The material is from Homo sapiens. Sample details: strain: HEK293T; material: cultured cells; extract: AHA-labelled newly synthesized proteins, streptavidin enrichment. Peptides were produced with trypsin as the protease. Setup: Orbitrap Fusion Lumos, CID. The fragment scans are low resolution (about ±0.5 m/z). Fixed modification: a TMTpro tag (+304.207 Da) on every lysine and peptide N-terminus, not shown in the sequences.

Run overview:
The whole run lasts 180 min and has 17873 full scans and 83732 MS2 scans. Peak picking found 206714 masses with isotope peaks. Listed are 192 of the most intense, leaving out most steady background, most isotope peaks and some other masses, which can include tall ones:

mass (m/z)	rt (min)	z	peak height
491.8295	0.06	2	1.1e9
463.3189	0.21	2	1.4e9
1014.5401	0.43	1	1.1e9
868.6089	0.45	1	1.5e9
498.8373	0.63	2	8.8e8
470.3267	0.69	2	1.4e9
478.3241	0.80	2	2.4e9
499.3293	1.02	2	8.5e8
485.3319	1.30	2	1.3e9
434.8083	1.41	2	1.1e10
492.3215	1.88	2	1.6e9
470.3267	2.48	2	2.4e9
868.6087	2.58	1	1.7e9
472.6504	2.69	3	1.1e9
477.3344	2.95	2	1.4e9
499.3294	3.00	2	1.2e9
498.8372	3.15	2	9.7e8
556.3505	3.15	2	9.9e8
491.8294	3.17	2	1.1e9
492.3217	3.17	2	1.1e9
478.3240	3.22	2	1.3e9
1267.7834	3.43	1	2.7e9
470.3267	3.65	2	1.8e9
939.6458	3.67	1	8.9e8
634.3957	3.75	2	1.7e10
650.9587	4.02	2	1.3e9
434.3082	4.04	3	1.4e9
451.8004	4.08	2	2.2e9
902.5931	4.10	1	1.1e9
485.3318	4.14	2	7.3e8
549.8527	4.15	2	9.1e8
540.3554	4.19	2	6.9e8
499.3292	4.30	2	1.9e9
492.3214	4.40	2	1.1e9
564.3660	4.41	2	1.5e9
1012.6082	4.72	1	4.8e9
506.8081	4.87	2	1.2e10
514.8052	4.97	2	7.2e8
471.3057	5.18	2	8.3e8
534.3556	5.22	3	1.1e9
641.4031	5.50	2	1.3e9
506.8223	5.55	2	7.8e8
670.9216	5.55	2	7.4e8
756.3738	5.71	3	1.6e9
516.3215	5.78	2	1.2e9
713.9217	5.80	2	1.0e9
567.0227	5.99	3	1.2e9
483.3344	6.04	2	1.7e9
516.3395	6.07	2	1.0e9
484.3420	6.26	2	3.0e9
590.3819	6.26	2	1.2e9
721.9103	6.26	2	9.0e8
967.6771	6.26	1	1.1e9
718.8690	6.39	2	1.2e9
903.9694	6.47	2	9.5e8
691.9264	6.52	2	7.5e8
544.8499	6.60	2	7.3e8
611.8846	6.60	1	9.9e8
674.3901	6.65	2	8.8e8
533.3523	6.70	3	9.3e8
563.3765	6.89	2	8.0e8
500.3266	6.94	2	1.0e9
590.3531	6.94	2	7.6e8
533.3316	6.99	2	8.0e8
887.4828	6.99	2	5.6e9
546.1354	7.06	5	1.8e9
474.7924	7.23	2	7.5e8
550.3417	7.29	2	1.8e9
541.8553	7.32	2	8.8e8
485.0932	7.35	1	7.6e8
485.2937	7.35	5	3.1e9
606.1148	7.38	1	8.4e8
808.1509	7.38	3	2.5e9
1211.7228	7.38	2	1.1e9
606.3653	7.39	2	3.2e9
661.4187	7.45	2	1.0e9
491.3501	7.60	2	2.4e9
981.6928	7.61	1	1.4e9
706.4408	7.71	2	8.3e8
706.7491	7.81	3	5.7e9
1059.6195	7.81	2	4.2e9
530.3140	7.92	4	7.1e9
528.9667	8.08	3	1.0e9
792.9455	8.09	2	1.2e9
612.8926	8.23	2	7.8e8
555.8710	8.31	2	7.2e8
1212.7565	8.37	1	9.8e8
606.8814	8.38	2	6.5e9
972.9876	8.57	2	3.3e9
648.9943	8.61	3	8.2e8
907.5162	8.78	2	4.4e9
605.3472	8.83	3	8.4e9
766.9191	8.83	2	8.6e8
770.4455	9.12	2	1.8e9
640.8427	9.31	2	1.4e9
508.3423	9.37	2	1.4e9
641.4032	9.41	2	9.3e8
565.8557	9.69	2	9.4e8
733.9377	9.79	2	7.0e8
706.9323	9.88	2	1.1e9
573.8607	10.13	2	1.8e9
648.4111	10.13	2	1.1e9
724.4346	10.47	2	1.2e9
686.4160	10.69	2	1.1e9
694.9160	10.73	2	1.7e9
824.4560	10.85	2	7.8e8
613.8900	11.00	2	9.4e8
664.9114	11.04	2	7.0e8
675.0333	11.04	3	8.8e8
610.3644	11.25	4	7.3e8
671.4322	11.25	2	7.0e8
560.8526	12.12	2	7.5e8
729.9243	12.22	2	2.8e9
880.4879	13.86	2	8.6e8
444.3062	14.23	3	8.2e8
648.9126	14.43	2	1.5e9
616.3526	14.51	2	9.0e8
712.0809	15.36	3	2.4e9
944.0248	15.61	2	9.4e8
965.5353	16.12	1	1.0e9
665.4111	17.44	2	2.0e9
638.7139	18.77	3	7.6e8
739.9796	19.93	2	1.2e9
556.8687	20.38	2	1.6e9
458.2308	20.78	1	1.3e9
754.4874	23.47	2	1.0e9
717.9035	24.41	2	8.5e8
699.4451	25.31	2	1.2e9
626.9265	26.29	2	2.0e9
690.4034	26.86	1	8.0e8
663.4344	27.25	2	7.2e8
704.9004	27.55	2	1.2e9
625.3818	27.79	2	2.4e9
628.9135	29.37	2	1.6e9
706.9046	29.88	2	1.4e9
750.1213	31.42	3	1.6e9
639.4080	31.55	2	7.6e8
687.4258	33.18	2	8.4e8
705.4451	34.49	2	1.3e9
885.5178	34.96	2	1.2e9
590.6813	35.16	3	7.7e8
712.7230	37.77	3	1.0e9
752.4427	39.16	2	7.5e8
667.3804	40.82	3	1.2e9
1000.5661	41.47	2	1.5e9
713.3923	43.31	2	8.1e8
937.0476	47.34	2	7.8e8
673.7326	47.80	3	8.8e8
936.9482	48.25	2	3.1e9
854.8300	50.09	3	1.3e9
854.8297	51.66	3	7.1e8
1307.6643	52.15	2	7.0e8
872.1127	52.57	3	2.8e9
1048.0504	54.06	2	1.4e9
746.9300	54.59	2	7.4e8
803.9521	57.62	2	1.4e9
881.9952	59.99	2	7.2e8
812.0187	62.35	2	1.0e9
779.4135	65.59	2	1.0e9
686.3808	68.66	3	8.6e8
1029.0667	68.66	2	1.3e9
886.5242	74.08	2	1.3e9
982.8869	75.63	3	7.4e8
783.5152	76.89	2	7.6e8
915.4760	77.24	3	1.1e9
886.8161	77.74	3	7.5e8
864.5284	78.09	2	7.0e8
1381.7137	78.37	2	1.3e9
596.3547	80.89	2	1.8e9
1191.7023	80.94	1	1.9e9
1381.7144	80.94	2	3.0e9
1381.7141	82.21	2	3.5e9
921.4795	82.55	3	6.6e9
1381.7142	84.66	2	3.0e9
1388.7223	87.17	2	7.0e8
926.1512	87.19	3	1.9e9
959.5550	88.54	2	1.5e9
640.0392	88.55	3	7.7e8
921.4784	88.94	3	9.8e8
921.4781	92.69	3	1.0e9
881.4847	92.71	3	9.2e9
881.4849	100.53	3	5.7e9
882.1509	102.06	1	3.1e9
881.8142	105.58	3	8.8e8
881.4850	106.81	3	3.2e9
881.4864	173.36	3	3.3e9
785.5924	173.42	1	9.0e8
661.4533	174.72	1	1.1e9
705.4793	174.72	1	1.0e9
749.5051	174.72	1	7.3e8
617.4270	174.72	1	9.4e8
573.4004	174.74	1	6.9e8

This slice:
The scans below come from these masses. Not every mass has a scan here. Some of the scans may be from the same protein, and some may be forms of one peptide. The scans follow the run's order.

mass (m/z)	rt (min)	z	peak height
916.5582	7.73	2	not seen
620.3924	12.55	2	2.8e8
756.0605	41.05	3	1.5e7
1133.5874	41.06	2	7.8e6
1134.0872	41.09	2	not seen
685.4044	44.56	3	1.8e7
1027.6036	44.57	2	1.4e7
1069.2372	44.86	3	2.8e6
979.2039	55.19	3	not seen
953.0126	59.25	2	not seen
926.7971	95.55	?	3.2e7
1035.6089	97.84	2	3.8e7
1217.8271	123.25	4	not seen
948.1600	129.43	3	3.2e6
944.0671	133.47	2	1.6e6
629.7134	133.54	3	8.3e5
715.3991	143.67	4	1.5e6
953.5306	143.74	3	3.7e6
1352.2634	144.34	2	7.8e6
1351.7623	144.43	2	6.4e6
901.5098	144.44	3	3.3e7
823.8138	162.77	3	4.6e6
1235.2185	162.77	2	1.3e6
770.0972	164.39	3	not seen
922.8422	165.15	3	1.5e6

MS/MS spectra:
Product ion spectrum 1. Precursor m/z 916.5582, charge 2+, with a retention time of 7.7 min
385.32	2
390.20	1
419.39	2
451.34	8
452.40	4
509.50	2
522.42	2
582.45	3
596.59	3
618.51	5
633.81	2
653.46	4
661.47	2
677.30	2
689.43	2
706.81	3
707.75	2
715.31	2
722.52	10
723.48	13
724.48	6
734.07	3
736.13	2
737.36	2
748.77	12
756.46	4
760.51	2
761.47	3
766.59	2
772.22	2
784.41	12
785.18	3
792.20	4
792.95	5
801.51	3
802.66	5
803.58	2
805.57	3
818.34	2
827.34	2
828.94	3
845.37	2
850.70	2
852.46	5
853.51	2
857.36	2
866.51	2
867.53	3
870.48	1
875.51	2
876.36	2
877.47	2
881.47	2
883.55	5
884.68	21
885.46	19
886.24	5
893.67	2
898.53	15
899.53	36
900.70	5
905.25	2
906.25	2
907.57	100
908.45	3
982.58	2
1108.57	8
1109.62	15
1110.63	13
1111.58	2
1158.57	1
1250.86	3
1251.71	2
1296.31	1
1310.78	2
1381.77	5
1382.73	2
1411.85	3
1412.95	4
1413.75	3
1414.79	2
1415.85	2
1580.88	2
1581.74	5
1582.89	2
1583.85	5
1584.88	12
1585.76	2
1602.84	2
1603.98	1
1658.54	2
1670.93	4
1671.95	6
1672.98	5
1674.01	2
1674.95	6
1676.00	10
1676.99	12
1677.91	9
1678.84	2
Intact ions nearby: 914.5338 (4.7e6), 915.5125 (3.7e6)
Peptide candidates:
1) LKEEAAMK (prob. 0.99)
Source protein: Protein FAM162A (FAM162A, Q96A26)
Fragment matches: 451.34 -> y(1) | 582.45 -> y(2) | 653.46 -> y(3) | 850.70 -> b(2) | 907.57 -> precursor-18^2 | 1108.57 -> b(4) | 1250.86 -> b(6) | 1251.71 -> b(6) 13C | 1381.77 -> b(7) | 1382.73 -> b(7) 13C

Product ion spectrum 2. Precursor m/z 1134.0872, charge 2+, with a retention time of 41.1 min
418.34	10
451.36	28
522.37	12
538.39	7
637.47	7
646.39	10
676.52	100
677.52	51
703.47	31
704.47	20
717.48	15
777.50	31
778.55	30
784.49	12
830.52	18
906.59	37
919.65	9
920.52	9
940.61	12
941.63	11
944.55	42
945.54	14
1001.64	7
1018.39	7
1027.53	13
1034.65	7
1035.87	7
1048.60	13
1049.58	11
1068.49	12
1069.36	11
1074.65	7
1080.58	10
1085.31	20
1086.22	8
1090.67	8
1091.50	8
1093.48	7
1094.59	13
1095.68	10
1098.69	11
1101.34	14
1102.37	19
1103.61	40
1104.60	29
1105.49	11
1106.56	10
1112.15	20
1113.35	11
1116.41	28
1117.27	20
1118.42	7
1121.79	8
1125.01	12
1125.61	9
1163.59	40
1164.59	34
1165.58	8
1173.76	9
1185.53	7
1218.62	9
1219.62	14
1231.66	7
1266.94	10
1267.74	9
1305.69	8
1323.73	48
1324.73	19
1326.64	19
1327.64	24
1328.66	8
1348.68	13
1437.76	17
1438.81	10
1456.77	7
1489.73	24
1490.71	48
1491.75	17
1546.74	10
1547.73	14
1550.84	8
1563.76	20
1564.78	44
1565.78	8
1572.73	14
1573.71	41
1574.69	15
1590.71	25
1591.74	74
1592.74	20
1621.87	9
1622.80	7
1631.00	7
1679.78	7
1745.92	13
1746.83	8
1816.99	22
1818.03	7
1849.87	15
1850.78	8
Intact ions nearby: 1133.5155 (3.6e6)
Peptide candidates:
1) LGLDSEEDYYTPQ[Deamidated]K (prob. 0.60)
Source protein: Serine/threonine-protein kinase Nek9 (NEK9, Q8TD19), if the peptide is right
Fragment matches: 418.34 -> b(1) | 451.36 -> y(1) | 703.47 -> b(4) | 919.65 -> b(6) | 1048.60 -> b(7) | 1049.58 -> b(7) 13C | 1104.60 -> y(6) | 1105.49 -> y(6) 13C | 1125.01 -> precursor-18^2 | 1163.59 -> b(8) | 1164.59 -> b(8) 13C | 1219.62 -> y(7) | 1326.64 -> b(9) | 1348.68 -> y(8) | 1489.73 -> b(10) | 1546.74 -> y(10)-18 | 1547.73 -> y(10)-17 | 1564.78 -> y(10) | 1565.78 -> y(10) 13C | 1572.73 -> b(11)-18 | 1590.71 -> b(11) | 1679.78 -> y(11) | 1816.99 -> b(13) | 1818.03 -> b(13) 13C | 1849.87 -> y(13) | 1850.78 -> y(13) 13C

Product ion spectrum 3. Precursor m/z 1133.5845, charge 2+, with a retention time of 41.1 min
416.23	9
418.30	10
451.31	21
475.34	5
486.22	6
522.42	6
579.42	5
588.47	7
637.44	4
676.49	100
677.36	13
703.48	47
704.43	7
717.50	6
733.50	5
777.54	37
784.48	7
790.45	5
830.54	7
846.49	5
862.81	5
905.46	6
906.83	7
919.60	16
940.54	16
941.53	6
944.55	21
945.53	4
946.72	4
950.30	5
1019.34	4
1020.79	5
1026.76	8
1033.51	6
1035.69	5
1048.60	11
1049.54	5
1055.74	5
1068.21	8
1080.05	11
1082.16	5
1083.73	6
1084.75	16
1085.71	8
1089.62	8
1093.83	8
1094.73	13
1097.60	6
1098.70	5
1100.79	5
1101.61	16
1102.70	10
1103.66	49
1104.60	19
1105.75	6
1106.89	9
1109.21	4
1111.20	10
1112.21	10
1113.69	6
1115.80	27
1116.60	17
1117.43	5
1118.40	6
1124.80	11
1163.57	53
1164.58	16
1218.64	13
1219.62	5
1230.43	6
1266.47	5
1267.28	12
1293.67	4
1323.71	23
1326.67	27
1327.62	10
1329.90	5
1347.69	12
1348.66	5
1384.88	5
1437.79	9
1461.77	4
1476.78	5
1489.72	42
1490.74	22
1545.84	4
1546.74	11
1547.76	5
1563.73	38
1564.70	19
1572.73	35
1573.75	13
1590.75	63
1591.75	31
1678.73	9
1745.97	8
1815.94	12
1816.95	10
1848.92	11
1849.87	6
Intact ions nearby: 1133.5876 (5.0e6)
Peptide candidates:
1) LGLDSEEDYYTPQK (prob. 0.99)
Source protein: Serine/threonine-protein kinase Nek9 (NEK9, Q8TD19)
Fragment matches: 418.30 -> b(1) | 451.31 -> y(1) | 475.34 -> b(2) | 579.42 -> y(2) | 588.47 -> b(3) | 676.49 -> y(3) | 677.36 -> y(3) 13C | 703.48 -> b(4) | 704.43 -> b(4) 13C | 777.54 -> y(4) | 790.45 -> b(5) | 919.60 -> b(6) | 940.54 -> y(5) | 941.53 -> y(5) 13C | 1048.60 -> b(7) | 1049.54 -> b(7) 13C | 1103.66 -> y(6) | 1104.60 -> y(6) 13C | 1124.80 -> precursor-18^2 | 1163.57 -> b(8) | 1164.58 -> b(8) 13C | 1218.64 -> y(7) | 1219.62 -> y(7) 13C | 1326.67 -> b(9) | 1327.62 -> b(9) 13C | 1347.69 -> y(8) | 1348.66 -> y(8) 13C | 1461.77 -> a(10) | 1476.78 -> y(9) | 1489.72 -> b(10) | 1490.74 -> b(10) 13C | 1545.84 -> y(10)-18 | 1546.74 -> y(10)-17 | 1547.76 -> y(10)-17 13C | 1563.73 -> y(10) | 1564.70 -> y(10) 13C | 1572.73 -> b(11)-18 | 1573.75 -> b(11)-18 13C | 1590.75 -> b(11) | 1591.75 -> b(11) 13C | 1678.73 -> y(11) | 1815.94 -> b(13) | 1816.95 -> b(13) 13C | 1848.92 -> y(13) | 1849.87 -> y(13) 13C

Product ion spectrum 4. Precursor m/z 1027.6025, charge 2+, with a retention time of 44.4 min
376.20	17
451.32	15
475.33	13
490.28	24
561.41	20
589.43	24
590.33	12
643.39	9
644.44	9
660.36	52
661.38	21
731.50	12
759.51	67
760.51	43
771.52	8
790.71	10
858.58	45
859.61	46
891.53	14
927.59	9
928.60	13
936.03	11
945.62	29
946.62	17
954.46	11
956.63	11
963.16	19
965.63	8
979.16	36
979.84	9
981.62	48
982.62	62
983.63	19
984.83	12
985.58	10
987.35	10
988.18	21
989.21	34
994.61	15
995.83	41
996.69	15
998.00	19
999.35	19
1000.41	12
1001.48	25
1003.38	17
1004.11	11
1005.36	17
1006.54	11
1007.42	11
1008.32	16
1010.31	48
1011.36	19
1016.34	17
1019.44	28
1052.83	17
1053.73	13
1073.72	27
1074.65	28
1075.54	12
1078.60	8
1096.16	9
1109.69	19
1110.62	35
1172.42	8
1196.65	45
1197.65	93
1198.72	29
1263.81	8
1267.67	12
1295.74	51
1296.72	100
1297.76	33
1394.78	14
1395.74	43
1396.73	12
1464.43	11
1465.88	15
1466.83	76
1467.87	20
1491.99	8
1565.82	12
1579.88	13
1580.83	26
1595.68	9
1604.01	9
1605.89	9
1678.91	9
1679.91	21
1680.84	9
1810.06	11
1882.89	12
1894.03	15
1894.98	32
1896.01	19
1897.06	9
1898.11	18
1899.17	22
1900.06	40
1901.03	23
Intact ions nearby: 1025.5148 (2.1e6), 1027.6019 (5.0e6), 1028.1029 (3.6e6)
Peptide candidates:
1) ANVAVVSGAPLQGQLVAR (prob. 0.99)
Source protein: Syntenin-1 (SDCBP, O00560)
Fragment matches: 376.20 -> b(1) | 490.28 -> b(2) | 561.41 -> a(3) | 589.43 -> b(3) | 590.33 -> b(3) 13C | 643.39 -> y(6) or b(4)-17 | 660.36 -> b(4) | 661.38 -> b(4) 13C | 731.50 -> a(5) | 759.51 -> b(5) | 760.51 -> b(5) 13C | 771.52 -> y(7) | 858.58 -> b(6) | 927.59 -> b(7)-18 | 928.60 -> b(7)-17 | 945.62 -> b(7) | 946.62 -> b(7) 13C | 981.62 -> y(9) | 1073.72 -> b(9) | 1109.69 -> y(11) | 1196.65 -> y(12) | 1295.74 -> y(13) | 1394.78 -> y(14) or b(12)-17 | 1465.88 -> y(15) | 1579.88 -> b(14)-17 | 1678.91 -> y(17)

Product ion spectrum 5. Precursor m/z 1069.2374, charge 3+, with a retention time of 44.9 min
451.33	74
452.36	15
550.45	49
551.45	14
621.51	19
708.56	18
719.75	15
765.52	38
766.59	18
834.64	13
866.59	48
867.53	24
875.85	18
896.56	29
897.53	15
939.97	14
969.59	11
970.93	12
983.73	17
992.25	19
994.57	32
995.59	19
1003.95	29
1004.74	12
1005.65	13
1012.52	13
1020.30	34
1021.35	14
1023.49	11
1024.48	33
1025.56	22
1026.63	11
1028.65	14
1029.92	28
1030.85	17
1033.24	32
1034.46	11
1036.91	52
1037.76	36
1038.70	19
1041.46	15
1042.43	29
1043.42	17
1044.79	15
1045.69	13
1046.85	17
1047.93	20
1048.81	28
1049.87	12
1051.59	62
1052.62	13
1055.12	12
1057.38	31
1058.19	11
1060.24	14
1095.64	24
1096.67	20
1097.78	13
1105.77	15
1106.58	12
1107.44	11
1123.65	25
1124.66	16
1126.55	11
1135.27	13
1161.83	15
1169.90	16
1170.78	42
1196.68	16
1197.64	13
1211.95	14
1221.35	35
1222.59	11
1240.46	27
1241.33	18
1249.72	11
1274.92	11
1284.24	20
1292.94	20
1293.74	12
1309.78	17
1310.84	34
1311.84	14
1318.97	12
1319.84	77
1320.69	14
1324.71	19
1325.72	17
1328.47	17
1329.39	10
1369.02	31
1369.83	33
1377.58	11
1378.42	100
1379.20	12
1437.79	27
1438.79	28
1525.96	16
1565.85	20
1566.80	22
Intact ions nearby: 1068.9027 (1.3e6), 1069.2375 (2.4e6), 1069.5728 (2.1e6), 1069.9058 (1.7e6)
Peptide candidates:
1) N[Deamidated]GFSSVQATQLQTTQSVEGATGSAVK (prob. 0.75)
2) NGFSSVQ[Deamidated]ATQLQTTQSVEGATGSAVK (prob. 0.10)
3) NGFSSVQATQ[Deamidated]LQTTQSVEGATGSAVK (prob. 0.05)
The doubt is over which residue is modified.
Source protein: Ubiquitin-associated protein 2-like (UBAP2L, Q14157)
Fragment matches for the leading candidate: 451.33 -> y(1) | 452.36 -> y(1) 13C | 550.45 -> y(2) | 551.45 -> y(2) 13C | 621.51 -> y(3) | 708.56 -> y(4) | 765.52 -> y(5) | 766.59 -> y(5) 13C | 834.64 -> b(13)^2 | 866.59 -> y(6) | 867.53 -> y(6) 13C | 983.73 -> b(16)-18^2 | 994.57 -> y(8) | 995.59 -> y(8) 13C | 1033.24 -> b(17)-18^2 | 1123.65 -> y(9) | 1124.66 -> y(9) 13C | 1135.27 -> b(19)^2 | 1170.78 -> b(20)^2 | 1221.35 -> b(21)^2 | 1249.72 -> b(22)^2 | 1309.78 -> y(11) | 1319.84 -> b(24)-18^2 | 1378.42 -> b(25)^2 | 1437.79 -> y(12) | 1438.79 -> b(11) | 1566.80 -> b(12)

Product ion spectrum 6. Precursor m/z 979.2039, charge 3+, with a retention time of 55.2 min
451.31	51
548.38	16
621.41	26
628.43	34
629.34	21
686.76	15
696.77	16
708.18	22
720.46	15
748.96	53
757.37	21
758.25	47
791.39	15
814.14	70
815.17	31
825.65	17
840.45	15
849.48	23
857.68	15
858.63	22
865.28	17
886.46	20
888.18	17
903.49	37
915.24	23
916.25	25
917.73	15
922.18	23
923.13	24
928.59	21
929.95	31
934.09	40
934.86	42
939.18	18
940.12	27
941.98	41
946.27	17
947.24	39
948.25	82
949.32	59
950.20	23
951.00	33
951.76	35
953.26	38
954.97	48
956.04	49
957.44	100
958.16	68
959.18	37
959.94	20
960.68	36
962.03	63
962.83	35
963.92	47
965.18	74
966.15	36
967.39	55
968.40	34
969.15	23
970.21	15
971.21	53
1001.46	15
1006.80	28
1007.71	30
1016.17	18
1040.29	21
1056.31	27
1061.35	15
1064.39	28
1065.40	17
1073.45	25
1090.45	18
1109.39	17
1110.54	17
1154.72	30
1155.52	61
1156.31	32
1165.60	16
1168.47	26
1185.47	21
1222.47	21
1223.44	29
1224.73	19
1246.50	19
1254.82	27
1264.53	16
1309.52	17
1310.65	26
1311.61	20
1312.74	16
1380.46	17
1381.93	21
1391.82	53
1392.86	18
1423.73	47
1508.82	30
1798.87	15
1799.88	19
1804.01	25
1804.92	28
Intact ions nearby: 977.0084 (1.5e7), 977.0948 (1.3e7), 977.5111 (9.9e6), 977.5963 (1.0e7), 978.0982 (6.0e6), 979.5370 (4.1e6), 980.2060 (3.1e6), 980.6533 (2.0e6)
Peptide candidates: no reliable match

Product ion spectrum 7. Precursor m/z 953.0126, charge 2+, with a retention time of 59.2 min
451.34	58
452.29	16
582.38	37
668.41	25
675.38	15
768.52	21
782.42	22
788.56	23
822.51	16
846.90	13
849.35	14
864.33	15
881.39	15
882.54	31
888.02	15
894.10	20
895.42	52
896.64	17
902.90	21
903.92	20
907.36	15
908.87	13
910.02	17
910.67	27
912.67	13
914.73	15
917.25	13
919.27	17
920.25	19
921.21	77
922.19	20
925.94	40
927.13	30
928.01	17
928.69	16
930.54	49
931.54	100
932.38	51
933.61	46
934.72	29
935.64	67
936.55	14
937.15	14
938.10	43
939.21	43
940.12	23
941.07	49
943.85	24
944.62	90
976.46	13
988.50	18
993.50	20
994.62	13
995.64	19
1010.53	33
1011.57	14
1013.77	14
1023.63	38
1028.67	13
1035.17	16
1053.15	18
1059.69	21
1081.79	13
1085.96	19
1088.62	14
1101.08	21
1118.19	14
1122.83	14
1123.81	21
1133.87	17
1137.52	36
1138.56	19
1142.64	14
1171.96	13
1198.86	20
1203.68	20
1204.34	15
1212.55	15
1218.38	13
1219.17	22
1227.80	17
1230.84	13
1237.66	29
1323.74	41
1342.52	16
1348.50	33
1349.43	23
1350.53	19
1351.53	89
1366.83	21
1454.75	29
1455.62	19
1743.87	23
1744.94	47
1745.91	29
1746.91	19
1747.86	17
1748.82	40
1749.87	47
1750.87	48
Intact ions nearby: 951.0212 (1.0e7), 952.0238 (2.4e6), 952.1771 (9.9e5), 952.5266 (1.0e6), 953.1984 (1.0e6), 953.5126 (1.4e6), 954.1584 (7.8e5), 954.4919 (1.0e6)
Peptide candidates:
1) SFENIQNWMK (prob. 0.99)
Source protein: Ras-related protein Rab-13 (RAB13, P51153)
Fragment matches: 451.34 -> y(1) | 452.29 -> y(1) 13C | 582.38 -> y(2) | 668.41 -> b(3) | 768.52 -> y(3) | 782.42 -> b(4) | 882.54 -> y(4) | 895.42 -> b(5) | 993.50 -> y(5)-17 | 994.62 -> y(5)-17 13C | 1010.53 -> y(5) | 1011.57 -> y(5) 13C | 1023.63 -> b(6) | 1137.52 -> b(7) | 1138.56 -> b(7) 13C | 1237.66 -> y(7) | 1323.74 -> b(8) | 1366.83 -> y(8) | 1454.75 -> b(9) | 1455.62 -> b(9) 13C

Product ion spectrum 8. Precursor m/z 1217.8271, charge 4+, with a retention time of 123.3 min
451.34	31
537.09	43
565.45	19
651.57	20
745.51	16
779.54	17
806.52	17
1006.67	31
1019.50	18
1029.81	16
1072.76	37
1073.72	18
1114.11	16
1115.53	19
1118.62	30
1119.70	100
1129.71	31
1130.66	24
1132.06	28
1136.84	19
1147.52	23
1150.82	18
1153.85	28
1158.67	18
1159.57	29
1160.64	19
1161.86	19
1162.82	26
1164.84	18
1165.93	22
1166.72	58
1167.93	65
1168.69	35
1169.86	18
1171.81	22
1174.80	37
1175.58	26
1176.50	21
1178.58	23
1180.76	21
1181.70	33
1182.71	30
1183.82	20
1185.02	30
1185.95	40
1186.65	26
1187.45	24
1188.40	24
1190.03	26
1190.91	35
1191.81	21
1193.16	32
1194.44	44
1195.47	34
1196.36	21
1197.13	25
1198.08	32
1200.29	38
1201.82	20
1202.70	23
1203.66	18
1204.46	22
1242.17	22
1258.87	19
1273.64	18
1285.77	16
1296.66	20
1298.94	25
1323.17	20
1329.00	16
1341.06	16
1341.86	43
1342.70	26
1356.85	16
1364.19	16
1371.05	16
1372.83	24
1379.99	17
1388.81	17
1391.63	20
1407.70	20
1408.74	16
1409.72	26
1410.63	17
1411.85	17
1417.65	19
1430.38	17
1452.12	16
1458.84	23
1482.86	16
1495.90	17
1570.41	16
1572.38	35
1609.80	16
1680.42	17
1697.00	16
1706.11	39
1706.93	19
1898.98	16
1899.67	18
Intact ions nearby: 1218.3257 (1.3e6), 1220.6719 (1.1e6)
Peptide candidates:
1) DSSVLDGTDSQTGNDEEAFDFFEEQDQVAEEGPPVQSLK (prob. 0.90)
Source protein: HCLS1-binding protein 3 (HS1BP3, Q53T59)
Fragment matches: 451.34 -> y(1) | 537.09 -> y(7)^2 | 565.45 -> y(8)^2 | 651.57 -> y(3) | 779.54 -> y(4) | 806.52 -> b(5) | 1029.81 -> y(16)^2 | 1072.76 -> y(7) | 1073.72 -> y(7) 13C | 1129.71 -> y(8) | 1130.66 -> y(8) 13C | 1167.93 -> y(18)^2 | 1194.44 -> b(20)^2 or b(9) | 1258.87 -> y(9) | 1298.94 -> y(20)^2 | 1341.86 -> b(22)^2 | 1391.63 -> b(11)-18 | 1407.70 -> y(22)^2 | 1409.72 -> b(11) | 1410.63 -> b(11) 13C | 1458.84 -> y(11) | 1706.11 -> b(28)^2 | 1898.98 -> b(32)^2

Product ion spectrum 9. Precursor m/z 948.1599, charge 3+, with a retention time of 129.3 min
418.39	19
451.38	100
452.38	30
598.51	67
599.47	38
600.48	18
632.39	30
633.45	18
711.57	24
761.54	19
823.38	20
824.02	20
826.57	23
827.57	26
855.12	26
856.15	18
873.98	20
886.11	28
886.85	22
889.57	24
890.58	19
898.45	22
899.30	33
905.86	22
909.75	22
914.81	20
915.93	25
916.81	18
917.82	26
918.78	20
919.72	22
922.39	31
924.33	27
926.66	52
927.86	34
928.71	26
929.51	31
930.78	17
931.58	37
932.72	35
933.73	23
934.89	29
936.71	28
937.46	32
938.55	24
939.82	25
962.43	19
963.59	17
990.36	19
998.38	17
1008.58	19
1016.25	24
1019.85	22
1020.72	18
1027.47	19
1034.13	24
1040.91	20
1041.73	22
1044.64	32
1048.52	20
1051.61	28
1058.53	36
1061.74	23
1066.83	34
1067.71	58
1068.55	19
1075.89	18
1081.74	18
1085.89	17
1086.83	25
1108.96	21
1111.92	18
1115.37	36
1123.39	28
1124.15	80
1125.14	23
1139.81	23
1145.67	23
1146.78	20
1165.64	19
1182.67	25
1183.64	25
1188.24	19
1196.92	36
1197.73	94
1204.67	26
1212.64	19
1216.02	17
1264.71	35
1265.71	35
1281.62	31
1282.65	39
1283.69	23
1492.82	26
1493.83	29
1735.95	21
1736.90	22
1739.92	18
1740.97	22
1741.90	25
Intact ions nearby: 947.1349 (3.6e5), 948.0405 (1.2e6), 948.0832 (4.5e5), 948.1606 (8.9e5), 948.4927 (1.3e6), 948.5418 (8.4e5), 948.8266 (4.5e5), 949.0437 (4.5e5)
Peptide candidates:
1) IDIDNSGYVSDYELQDLFK (prob. 0.99)
Source protein: Plastin-1 (PLS1, Q14651)
Fragment matches: 418.39 -> b(1) | 451.38 -> y(1) | 452.38 -> y(1) 13C | 598.51 -> y(2) | 632.39 -> b(9)-18^2 | 711.57 -> y(3) | 761.54 -> b(4) | 824.02 -> b(12)^2 | 826.57 -> y(4) | 962.43 -> b(6) | 1041.73 -> y(15)^2 | 1066.83 -> b(16)^2 | 1067.71 -> y(6) | 1068.55 -> y(6) 13C | 1123.39 -> b(17)^2 | 1165.64 -> b(8)-17 | 1182.67 -> b(8) | 1196.92 -> b(18)^2 or y(7) | 1281.62 -> b(9)

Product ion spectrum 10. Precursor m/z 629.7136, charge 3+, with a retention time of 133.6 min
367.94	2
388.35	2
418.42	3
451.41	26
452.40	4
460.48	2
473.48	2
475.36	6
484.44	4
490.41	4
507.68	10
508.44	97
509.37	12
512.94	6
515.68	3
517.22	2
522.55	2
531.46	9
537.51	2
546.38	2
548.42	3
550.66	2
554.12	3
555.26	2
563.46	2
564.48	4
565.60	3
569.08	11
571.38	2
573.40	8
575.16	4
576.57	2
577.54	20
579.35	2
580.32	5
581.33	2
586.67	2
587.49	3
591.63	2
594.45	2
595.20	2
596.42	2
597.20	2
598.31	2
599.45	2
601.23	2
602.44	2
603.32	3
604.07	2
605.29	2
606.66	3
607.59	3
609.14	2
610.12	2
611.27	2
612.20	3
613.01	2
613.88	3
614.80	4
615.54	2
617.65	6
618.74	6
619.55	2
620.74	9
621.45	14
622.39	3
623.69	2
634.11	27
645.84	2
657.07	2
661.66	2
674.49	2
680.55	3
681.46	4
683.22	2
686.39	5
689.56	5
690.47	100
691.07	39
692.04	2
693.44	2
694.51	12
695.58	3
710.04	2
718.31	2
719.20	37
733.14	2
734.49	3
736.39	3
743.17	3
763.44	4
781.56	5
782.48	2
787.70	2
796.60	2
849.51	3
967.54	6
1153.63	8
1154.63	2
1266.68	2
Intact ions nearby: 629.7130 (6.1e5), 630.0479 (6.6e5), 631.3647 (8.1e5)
Peptide candidates:
1) ILYSWGELLGK (prob. 0.99)
Source protein: Rab GTPase-activating protein 1-like (RABGAP1L, Q5R372)
Fragment matches: 418.42 -> b(1) | 451.41 -> y(1) | 452.40 -> y(1) 13C | 490.41 -> y(2)-18 | 508.44 -> y(2) | 509.37 -> y(2) 13C | 531.46 -> b(2) | 577.54 -> b(7)^2 | 621.45 -> y(3) | 622.39 -> y(3) 13C | 634.11 -> b(8)^2 | 690.47 -> b(9)^2 | 694.51 -> b(3) | 695.58 -> b(3) 13C | 719.20 -> b(10)^2 | 734.49 -> y(4) | 781.56 -> b(4) | 782.48 -> b(4) 13C | 967.54 -> b(5) | 1153.63 -> b(7) | 1154.63 -> b(7) 13C

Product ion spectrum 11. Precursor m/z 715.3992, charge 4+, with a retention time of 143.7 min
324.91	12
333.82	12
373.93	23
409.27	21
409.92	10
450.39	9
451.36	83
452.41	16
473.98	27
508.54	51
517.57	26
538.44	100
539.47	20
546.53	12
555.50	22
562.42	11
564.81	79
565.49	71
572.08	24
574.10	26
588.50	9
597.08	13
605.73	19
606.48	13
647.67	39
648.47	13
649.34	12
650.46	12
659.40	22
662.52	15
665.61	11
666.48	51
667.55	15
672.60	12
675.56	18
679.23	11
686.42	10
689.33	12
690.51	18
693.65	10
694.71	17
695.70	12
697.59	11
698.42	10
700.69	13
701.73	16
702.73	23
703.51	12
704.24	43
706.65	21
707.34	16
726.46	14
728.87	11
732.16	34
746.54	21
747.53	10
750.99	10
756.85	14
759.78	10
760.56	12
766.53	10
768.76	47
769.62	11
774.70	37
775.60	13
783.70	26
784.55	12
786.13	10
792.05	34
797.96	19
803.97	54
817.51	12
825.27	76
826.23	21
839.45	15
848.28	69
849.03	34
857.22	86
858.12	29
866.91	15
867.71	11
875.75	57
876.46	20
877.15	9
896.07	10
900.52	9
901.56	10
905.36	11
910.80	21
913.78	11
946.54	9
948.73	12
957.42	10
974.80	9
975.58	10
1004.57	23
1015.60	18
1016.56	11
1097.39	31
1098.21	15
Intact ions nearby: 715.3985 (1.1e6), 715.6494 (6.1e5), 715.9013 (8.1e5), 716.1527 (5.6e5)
Peptide candidates:
1) SGILAAESIFNQLTSENLQSK (prob. 0.99)
Source protein: Electron transfer flavoprotein-ubiquinone oxidoreductase, mitochondrial (ETFDH, Q16134)
Fragment matches: 451.36 -> y(1) | 452.41 -> y(1) 13C | 538.44 -> y(2) | 539.47 -> y(2) 13C | 562.42 -> b(3) | 647.67 -> b(10)^2 | 666.48 -> y(3) | 667.55 -> y(3) 13C | 675.56 -> b(4) | 704.24 -> b(11)^2 | 726.46 -> y(10)^2 | 746.54 -> b(5) | 747.53 -> b(5) 13C | 768.76 -> b(12)^2 | 783.70 -> y(11)^2 | 817.51 -> b(6) | 825.27 -> b(13)^2 | 857.22 -> y(12)^2 | 875.75 -> b(14)^2 | 913.78 -> y(13)^2 | 946.54 -> b(7) | 1097.39 -> b(18)^2

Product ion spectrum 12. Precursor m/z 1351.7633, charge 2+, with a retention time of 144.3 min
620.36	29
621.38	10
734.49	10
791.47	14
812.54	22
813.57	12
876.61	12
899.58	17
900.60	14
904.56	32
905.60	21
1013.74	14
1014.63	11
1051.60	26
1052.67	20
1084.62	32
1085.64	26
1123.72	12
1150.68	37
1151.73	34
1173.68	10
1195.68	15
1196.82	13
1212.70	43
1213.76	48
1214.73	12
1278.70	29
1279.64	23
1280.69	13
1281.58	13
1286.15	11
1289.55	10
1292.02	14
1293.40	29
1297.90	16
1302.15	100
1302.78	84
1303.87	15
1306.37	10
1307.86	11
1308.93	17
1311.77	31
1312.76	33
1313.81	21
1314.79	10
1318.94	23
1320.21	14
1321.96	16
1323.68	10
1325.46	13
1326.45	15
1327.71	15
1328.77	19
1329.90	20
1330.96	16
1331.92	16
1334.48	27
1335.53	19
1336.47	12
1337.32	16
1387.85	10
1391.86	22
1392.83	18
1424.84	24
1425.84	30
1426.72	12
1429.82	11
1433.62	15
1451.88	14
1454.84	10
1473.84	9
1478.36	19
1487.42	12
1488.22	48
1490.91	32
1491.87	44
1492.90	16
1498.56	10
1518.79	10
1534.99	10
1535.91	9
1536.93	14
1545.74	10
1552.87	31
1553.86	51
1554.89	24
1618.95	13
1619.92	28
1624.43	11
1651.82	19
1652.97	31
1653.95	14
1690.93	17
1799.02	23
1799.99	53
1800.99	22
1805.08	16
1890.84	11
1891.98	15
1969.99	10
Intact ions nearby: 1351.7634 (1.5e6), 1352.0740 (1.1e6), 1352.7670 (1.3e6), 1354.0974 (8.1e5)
Peptide candidates:
1) SIDNGIFVQLVQANSPASLVGLR (prob. 0.99)
Source protein: Syntenin-1 (SDCBP, O00560)
Fragment matches: 620.36 -> b(3) | 621.38 -> b(3) 13C | 734.49 -> b(4) | 791.47 -> b(5) | 812.54 -> y(8) | 813.57 -> y(8) 13C | 876.61 -> a(6) | 899.58 -> y(9) | 904.56 -> b(6) | 905.60 -> b(6) 13C | 1013.74 -> y(10) | 1014.63 -> y(10) 13C | 1051.60 -> b(7) | 1052.67 -> b(7) 13C | 1084.62 -> y(11) | 1085.64 -> y(11) 13C | 1150.68 -> b(8) | 1151.73 -> b(8) 13C | 1195.68 -> y(12)-17 | 1196.82 -> y(12)-17 13C | 1212.70 -> y(12) | 1278.70 -> b(9) | 1279.64 -> b(9) 13C | 1311.77 -> y(13) | 1391.86 -> b(10) | 1392.83 -> b(10) 13C | 1424.84 -> y(14) | 1473.84 -> b(11)-17 | 1490.91 -> b(11) | 1552.87 -> y(15) | 1618.95 -> b(12) | 1799.02 -> y(17) | 1969.99 -> b(16)-18

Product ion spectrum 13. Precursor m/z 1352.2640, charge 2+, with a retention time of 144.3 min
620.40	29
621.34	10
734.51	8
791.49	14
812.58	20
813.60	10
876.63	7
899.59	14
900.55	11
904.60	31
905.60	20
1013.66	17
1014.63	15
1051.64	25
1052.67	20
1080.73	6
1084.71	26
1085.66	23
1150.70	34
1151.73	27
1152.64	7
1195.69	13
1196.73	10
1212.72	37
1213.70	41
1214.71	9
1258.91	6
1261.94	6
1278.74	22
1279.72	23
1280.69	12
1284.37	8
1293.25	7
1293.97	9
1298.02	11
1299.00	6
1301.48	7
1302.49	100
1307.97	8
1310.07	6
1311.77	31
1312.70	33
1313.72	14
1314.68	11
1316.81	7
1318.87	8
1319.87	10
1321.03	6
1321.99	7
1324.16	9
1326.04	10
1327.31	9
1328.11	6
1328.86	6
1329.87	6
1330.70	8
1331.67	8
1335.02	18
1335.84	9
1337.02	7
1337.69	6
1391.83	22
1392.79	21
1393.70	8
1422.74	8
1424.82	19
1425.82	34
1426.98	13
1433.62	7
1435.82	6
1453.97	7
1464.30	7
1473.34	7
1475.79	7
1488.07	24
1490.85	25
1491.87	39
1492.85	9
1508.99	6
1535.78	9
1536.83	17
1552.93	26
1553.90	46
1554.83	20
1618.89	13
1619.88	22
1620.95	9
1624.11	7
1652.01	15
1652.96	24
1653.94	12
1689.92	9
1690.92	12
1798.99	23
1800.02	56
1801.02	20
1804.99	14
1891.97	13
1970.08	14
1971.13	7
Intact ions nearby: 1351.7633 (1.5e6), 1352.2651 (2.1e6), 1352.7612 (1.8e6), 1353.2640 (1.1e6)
Compared with scan 12, the neutral mass is about 1.00 Da heavier. Recurring here: scan 12's b(7), b(8), b(9), b(10), b(11), b(12), y(8) and y(9).
Peptide candidates:
1) SIDNGIFVQLVQAN[Deamidated]SPASLVGLR (prob. 0.75)
2) SIDNGIFVQLVQ[Deamidated]ANSPASLVGLR (prob. 0.05)
3) SIDNGIFVQ[Deamidated]LVQANSPASLVGLR (prob. 0.05)
Source protein: Syntenin-1 (SDCBP, O00560)
Fragment matches for the leading candidate: 620.40 -> b(3) | 621.34 -> b(3) 13C | 734.51 -> b(4) | 791.49 -> b(5) | 812.58 -> y(8) | 813.60 -> y(8) 13C | 876.63 -> a(6) | 899.59 -> y(9) | 904.60 -> b(6) | 905.60 -> b(6) 13C | 1014.63 -> y(10) | 1051.64 -> b(7) | 1052.67 -> b(7) 13C | 1085.66 -> y(11) | 1150.70 -> b(8) | 1151.73 -> b(8) 13C | 1195.69 -> y(12)-18 | 1196.73 -> y(12)-18 13C | 1213.70 -> y(12) | 1214.71 -> y(12) 13C | 1278.74 -> b(9) | 1312.70 -> y(13) | 1313.72 -> y(13) 13C | 1391.83 -> b(10) | 1392.79 -> b(10) 13C | 1425.82 -> y(14) | 1426.98 -> y(14) 13C | 1490.85 -> b(11) | 1536.83 -> y(15)-17 | 1553.90 -> y(15) | 1554.83 -> y(15) 13C | 1618.89 -> b(12) | 1652.96 -> y(16) | 1653.94 -> y(16) 13C | 1689.92 -> b(13) | 1800.02 -> y(17) | 1801.02 -> y(17) 13C | 1804.99 -> b(14) | 1891.97 -> b(15) | 1970.08 -> y(19)

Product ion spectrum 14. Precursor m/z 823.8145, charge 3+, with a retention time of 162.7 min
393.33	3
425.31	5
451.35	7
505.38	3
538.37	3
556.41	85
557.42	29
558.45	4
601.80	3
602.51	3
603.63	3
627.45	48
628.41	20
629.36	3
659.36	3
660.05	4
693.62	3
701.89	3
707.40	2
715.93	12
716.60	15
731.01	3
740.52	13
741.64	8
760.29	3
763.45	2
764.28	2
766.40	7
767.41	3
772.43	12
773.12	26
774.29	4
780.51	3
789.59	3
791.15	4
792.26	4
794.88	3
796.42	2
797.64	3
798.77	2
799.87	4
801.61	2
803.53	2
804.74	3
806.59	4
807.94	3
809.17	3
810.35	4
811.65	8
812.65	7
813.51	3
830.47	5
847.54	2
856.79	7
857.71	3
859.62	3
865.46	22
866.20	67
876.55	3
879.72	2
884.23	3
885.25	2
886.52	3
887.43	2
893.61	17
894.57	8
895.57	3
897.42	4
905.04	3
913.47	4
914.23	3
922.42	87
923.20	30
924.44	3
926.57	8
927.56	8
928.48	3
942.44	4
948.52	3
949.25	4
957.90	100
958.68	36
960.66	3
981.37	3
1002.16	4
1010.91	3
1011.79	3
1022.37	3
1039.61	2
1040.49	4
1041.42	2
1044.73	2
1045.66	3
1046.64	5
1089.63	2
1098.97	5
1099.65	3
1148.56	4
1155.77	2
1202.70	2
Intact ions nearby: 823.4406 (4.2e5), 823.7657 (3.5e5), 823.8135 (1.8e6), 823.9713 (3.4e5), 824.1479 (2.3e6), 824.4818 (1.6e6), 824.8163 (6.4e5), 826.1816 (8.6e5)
Peptide candidates:
1) SISTSLPVLDLIDAIAPNAVR (prob. 0.99)
Source protein: Plastin-1 (PLS1, Q14651)
Fragment matches: 505.38 -> b(2) | 556.41 -> y(5) | 557.42 -> y(5) 13C | 627.45 -> y(6) | 628.41 -> y(6) 13C | 715.93 -> b(11)^2 | 740.52 -> y(7) | 741.64 -> y(7) 13C | 772.43 -> b(12)^2 | 780.51 -> b(5) | 865.46 -> b(14)^2 | 893.61 -> b(6) | 894.57 -> b(6) 13C | 922.42 -> b(15)^2 | 926.57 -> y(9) | 957.90 -> b(16)^2

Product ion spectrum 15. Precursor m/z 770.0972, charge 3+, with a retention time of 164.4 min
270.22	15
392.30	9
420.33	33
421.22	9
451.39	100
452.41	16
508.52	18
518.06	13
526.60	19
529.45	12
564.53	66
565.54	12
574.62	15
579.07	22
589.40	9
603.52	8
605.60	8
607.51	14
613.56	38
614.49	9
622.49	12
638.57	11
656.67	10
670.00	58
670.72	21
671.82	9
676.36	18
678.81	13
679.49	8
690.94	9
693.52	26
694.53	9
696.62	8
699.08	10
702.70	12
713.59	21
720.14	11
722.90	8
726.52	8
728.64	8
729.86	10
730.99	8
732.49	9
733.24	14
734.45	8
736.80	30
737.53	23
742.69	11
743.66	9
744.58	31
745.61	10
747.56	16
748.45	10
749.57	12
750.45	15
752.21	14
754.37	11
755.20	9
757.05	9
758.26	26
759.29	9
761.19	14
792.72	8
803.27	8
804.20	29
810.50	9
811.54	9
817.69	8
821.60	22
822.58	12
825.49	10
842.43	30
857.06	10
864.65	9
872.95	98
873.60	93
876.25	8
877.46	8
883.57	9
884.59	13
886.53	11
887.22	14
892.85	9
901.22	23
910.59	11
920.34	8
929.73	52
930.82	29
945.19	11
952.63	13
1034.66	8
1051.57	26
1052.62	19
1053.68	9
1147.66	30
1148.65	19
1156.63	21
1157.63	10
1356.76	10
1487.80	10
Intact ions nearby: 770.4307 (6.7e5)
Peptide candidates:
1) ISFEEFVSLMQELK (prob. 0.99)
Source protein: Plastin-1 (PLS1, Q14651)
Fragment matches: 451.39 -> y(1) | 452.41 -> y(1) 13C | 564.53 -> y(2) | 565.54 -> y(2) 13C | 579.07 -> b(7)^2 | 613.56 -> b(8)-18^2 | 622.49 -> b(8)^2 | 670.00 -> b(9)-18^2 | 693.52 -> y(3) | 694.53 -> y(3) 13C | 744.58 -> b(10)^2 | 821.60 -> y(4) | 822.58 -> y(4) 13C | 872.95 -> b(12)^2 | 910.59 -> b(5) | 929.73 -> b(13)^2 | 952.63 -> y(5) | 1156.63 -> b(7) | 1157.63 -> b(7) 13C | 1356.76 -> b(9) | 1487.80 -> b(10)

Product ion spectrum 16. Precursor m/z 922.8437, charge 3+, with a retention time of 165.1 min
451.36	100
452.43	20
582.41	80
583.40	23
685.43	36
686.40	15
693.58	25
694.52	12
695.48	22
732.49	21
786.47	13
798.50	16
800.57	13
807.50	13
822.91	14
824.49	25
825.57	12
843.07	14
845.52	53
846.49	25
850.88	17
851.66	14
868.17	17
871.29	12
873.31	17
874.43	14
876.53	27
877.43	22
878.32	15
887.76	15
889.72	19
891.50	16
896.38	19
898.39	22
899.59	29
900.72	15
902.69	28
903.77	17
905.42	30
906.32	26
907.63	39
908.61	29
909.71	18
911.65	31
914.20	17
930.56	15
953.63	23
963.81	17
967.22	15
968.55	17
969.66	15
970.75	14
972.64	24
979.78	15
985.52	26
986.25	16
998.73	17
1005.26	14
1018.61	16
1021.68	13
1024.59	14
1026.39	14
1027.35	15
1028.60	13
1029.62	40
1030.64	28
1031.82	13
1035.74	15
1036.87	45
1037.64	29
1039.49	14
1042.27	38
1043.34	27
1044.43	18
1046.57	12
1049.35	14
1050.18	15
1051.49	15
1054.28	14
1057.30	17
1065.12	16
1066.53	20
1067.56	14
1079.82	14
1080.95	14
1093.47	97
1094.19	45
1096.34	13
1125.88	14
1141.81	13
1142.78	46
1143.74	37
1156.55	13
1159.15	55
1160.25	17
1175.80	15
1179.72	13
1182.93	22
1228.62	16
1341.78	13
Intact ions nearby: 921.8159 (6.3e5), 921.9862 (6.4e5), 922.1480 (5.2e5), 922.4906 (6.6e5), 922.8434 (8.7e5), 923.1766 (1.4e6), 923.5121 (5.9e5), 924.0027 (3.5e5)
Peptide candidates:
1) NEALIALLNEGEELEELMK (prob. 0.99)
Source protein: Plastin-1 (PLS1, Q14651)
Fragment matches: 451.36 -> y(1) | 452.43 -> y(1) 13C | 582.41 -> y(2) | 583.40 -> y(2) 13C | 693.58 -> b(10)^2 | 695.48 -> y(3) | 732.49 -> b(4) | 786.47 -> b(12)^2 | 807.50 -> y(4)-17 | 824.49 -> y(4) | 825.57 -> y(4) 13C | 845.52 -> b(5) | 846.49 -> b(5) 13C | 907.63 -> b(14)^2 | 953.63 -> y(5) | 1029.62 -> b(7) | 1030.64 -> b(7) 13C | 1036.87 -> b(16)^2 | 1093.47 -> b(17)^2 | 1142.78 -> b(8) | 1143.74 -> b(8) 13C

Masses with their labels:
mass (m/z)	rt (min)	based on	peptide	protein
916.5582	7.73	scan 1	LKEEAAMK	FAM162A
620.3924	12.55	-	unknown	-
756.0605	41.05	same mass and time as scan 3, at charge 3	LGLDSEEDYYTPQK	NEK9
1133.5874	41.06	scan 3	LGLDSEEDYYTPQK	NEK9
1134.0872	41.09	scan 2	LGLDSEEDYYTPQ[Deamidated]K (uncertain)	NEK9, if the peptide is right
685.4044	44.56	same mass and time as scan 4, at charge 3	ANVAVVSGAPLQGQLVAR	SDCBP
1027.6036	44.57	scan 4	ANVAVVSGAPLQGQLVAR	SDCBP
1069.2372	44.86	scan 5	N[Deamidated]GFSSVQATQLQTTQSVEGATGSAVK (site uncertain)	UBAP2L
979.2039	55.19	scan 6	unknown	-
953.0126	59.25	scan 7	SFENIQNWMK	RAB13
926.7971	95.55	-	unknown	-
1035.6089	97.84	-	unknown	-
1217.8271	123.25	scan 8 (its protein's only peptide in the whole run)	DSSVLDGTDSQTGNDEEAFDFFEEQDQVAEEGPPVQSLK	HS1BP3 (rests on one peptide)
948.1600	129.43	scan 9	IDIDNSGYVSDYELQDLFK	PLS1
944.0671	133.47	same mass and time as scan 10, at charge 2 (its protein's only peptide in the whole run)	ILYSWGELLGK	RABGAP1L (rests on one peptide)
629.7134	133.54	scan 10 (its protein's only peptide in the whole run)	ILYSWGELLGK	RABGAP1L (rests on one peptide)
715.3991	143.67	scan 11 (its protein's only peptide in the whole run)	SGILAAESIFNQLTSENLQSK	ETFDH (rests on one peptide)
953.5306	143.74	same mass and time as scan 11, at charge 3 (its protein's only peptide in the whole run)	SGILAAESIFNQLTSENLQSK	ETFDH (rests on one peptide)
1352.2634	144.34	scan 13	SIDNGIFVQLVQAN[Deamidated]SPASLVGLR (uncertain)	SDCBP
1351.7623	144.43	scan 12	SIDNGIFVQLVQANSPASLVGLR	SDCBP
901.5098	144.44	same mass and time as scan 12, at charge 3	SIDNGIFVQLVQANSPASLVGLR	SDCBP
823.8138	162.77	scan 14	SISTSLPVLDLIDAIAPNAVR	PLS1
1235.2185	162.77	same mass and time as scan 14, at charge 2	SISTSLPVLDLIDAIAPNAVR	PLS1
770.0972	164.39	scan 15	ISFEEFVSLMQELK	PLS1
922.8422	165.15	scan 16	NEALIALLNEGEELEELMK	PLS1

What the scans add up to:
- Scans 4, 12 and 13: 2 peptides of Syntenin-1 (SDCBP, O00560). These scans cover residues 68-85 and 131-153 of its 298 residues.
- Scans 9, 14, 15 and 16: 4 peptides of Plastin-1 (PLS1, Q14651). These scans cover residues 23-41, 71-84, 247-265 and 546-566 of its 629 residues.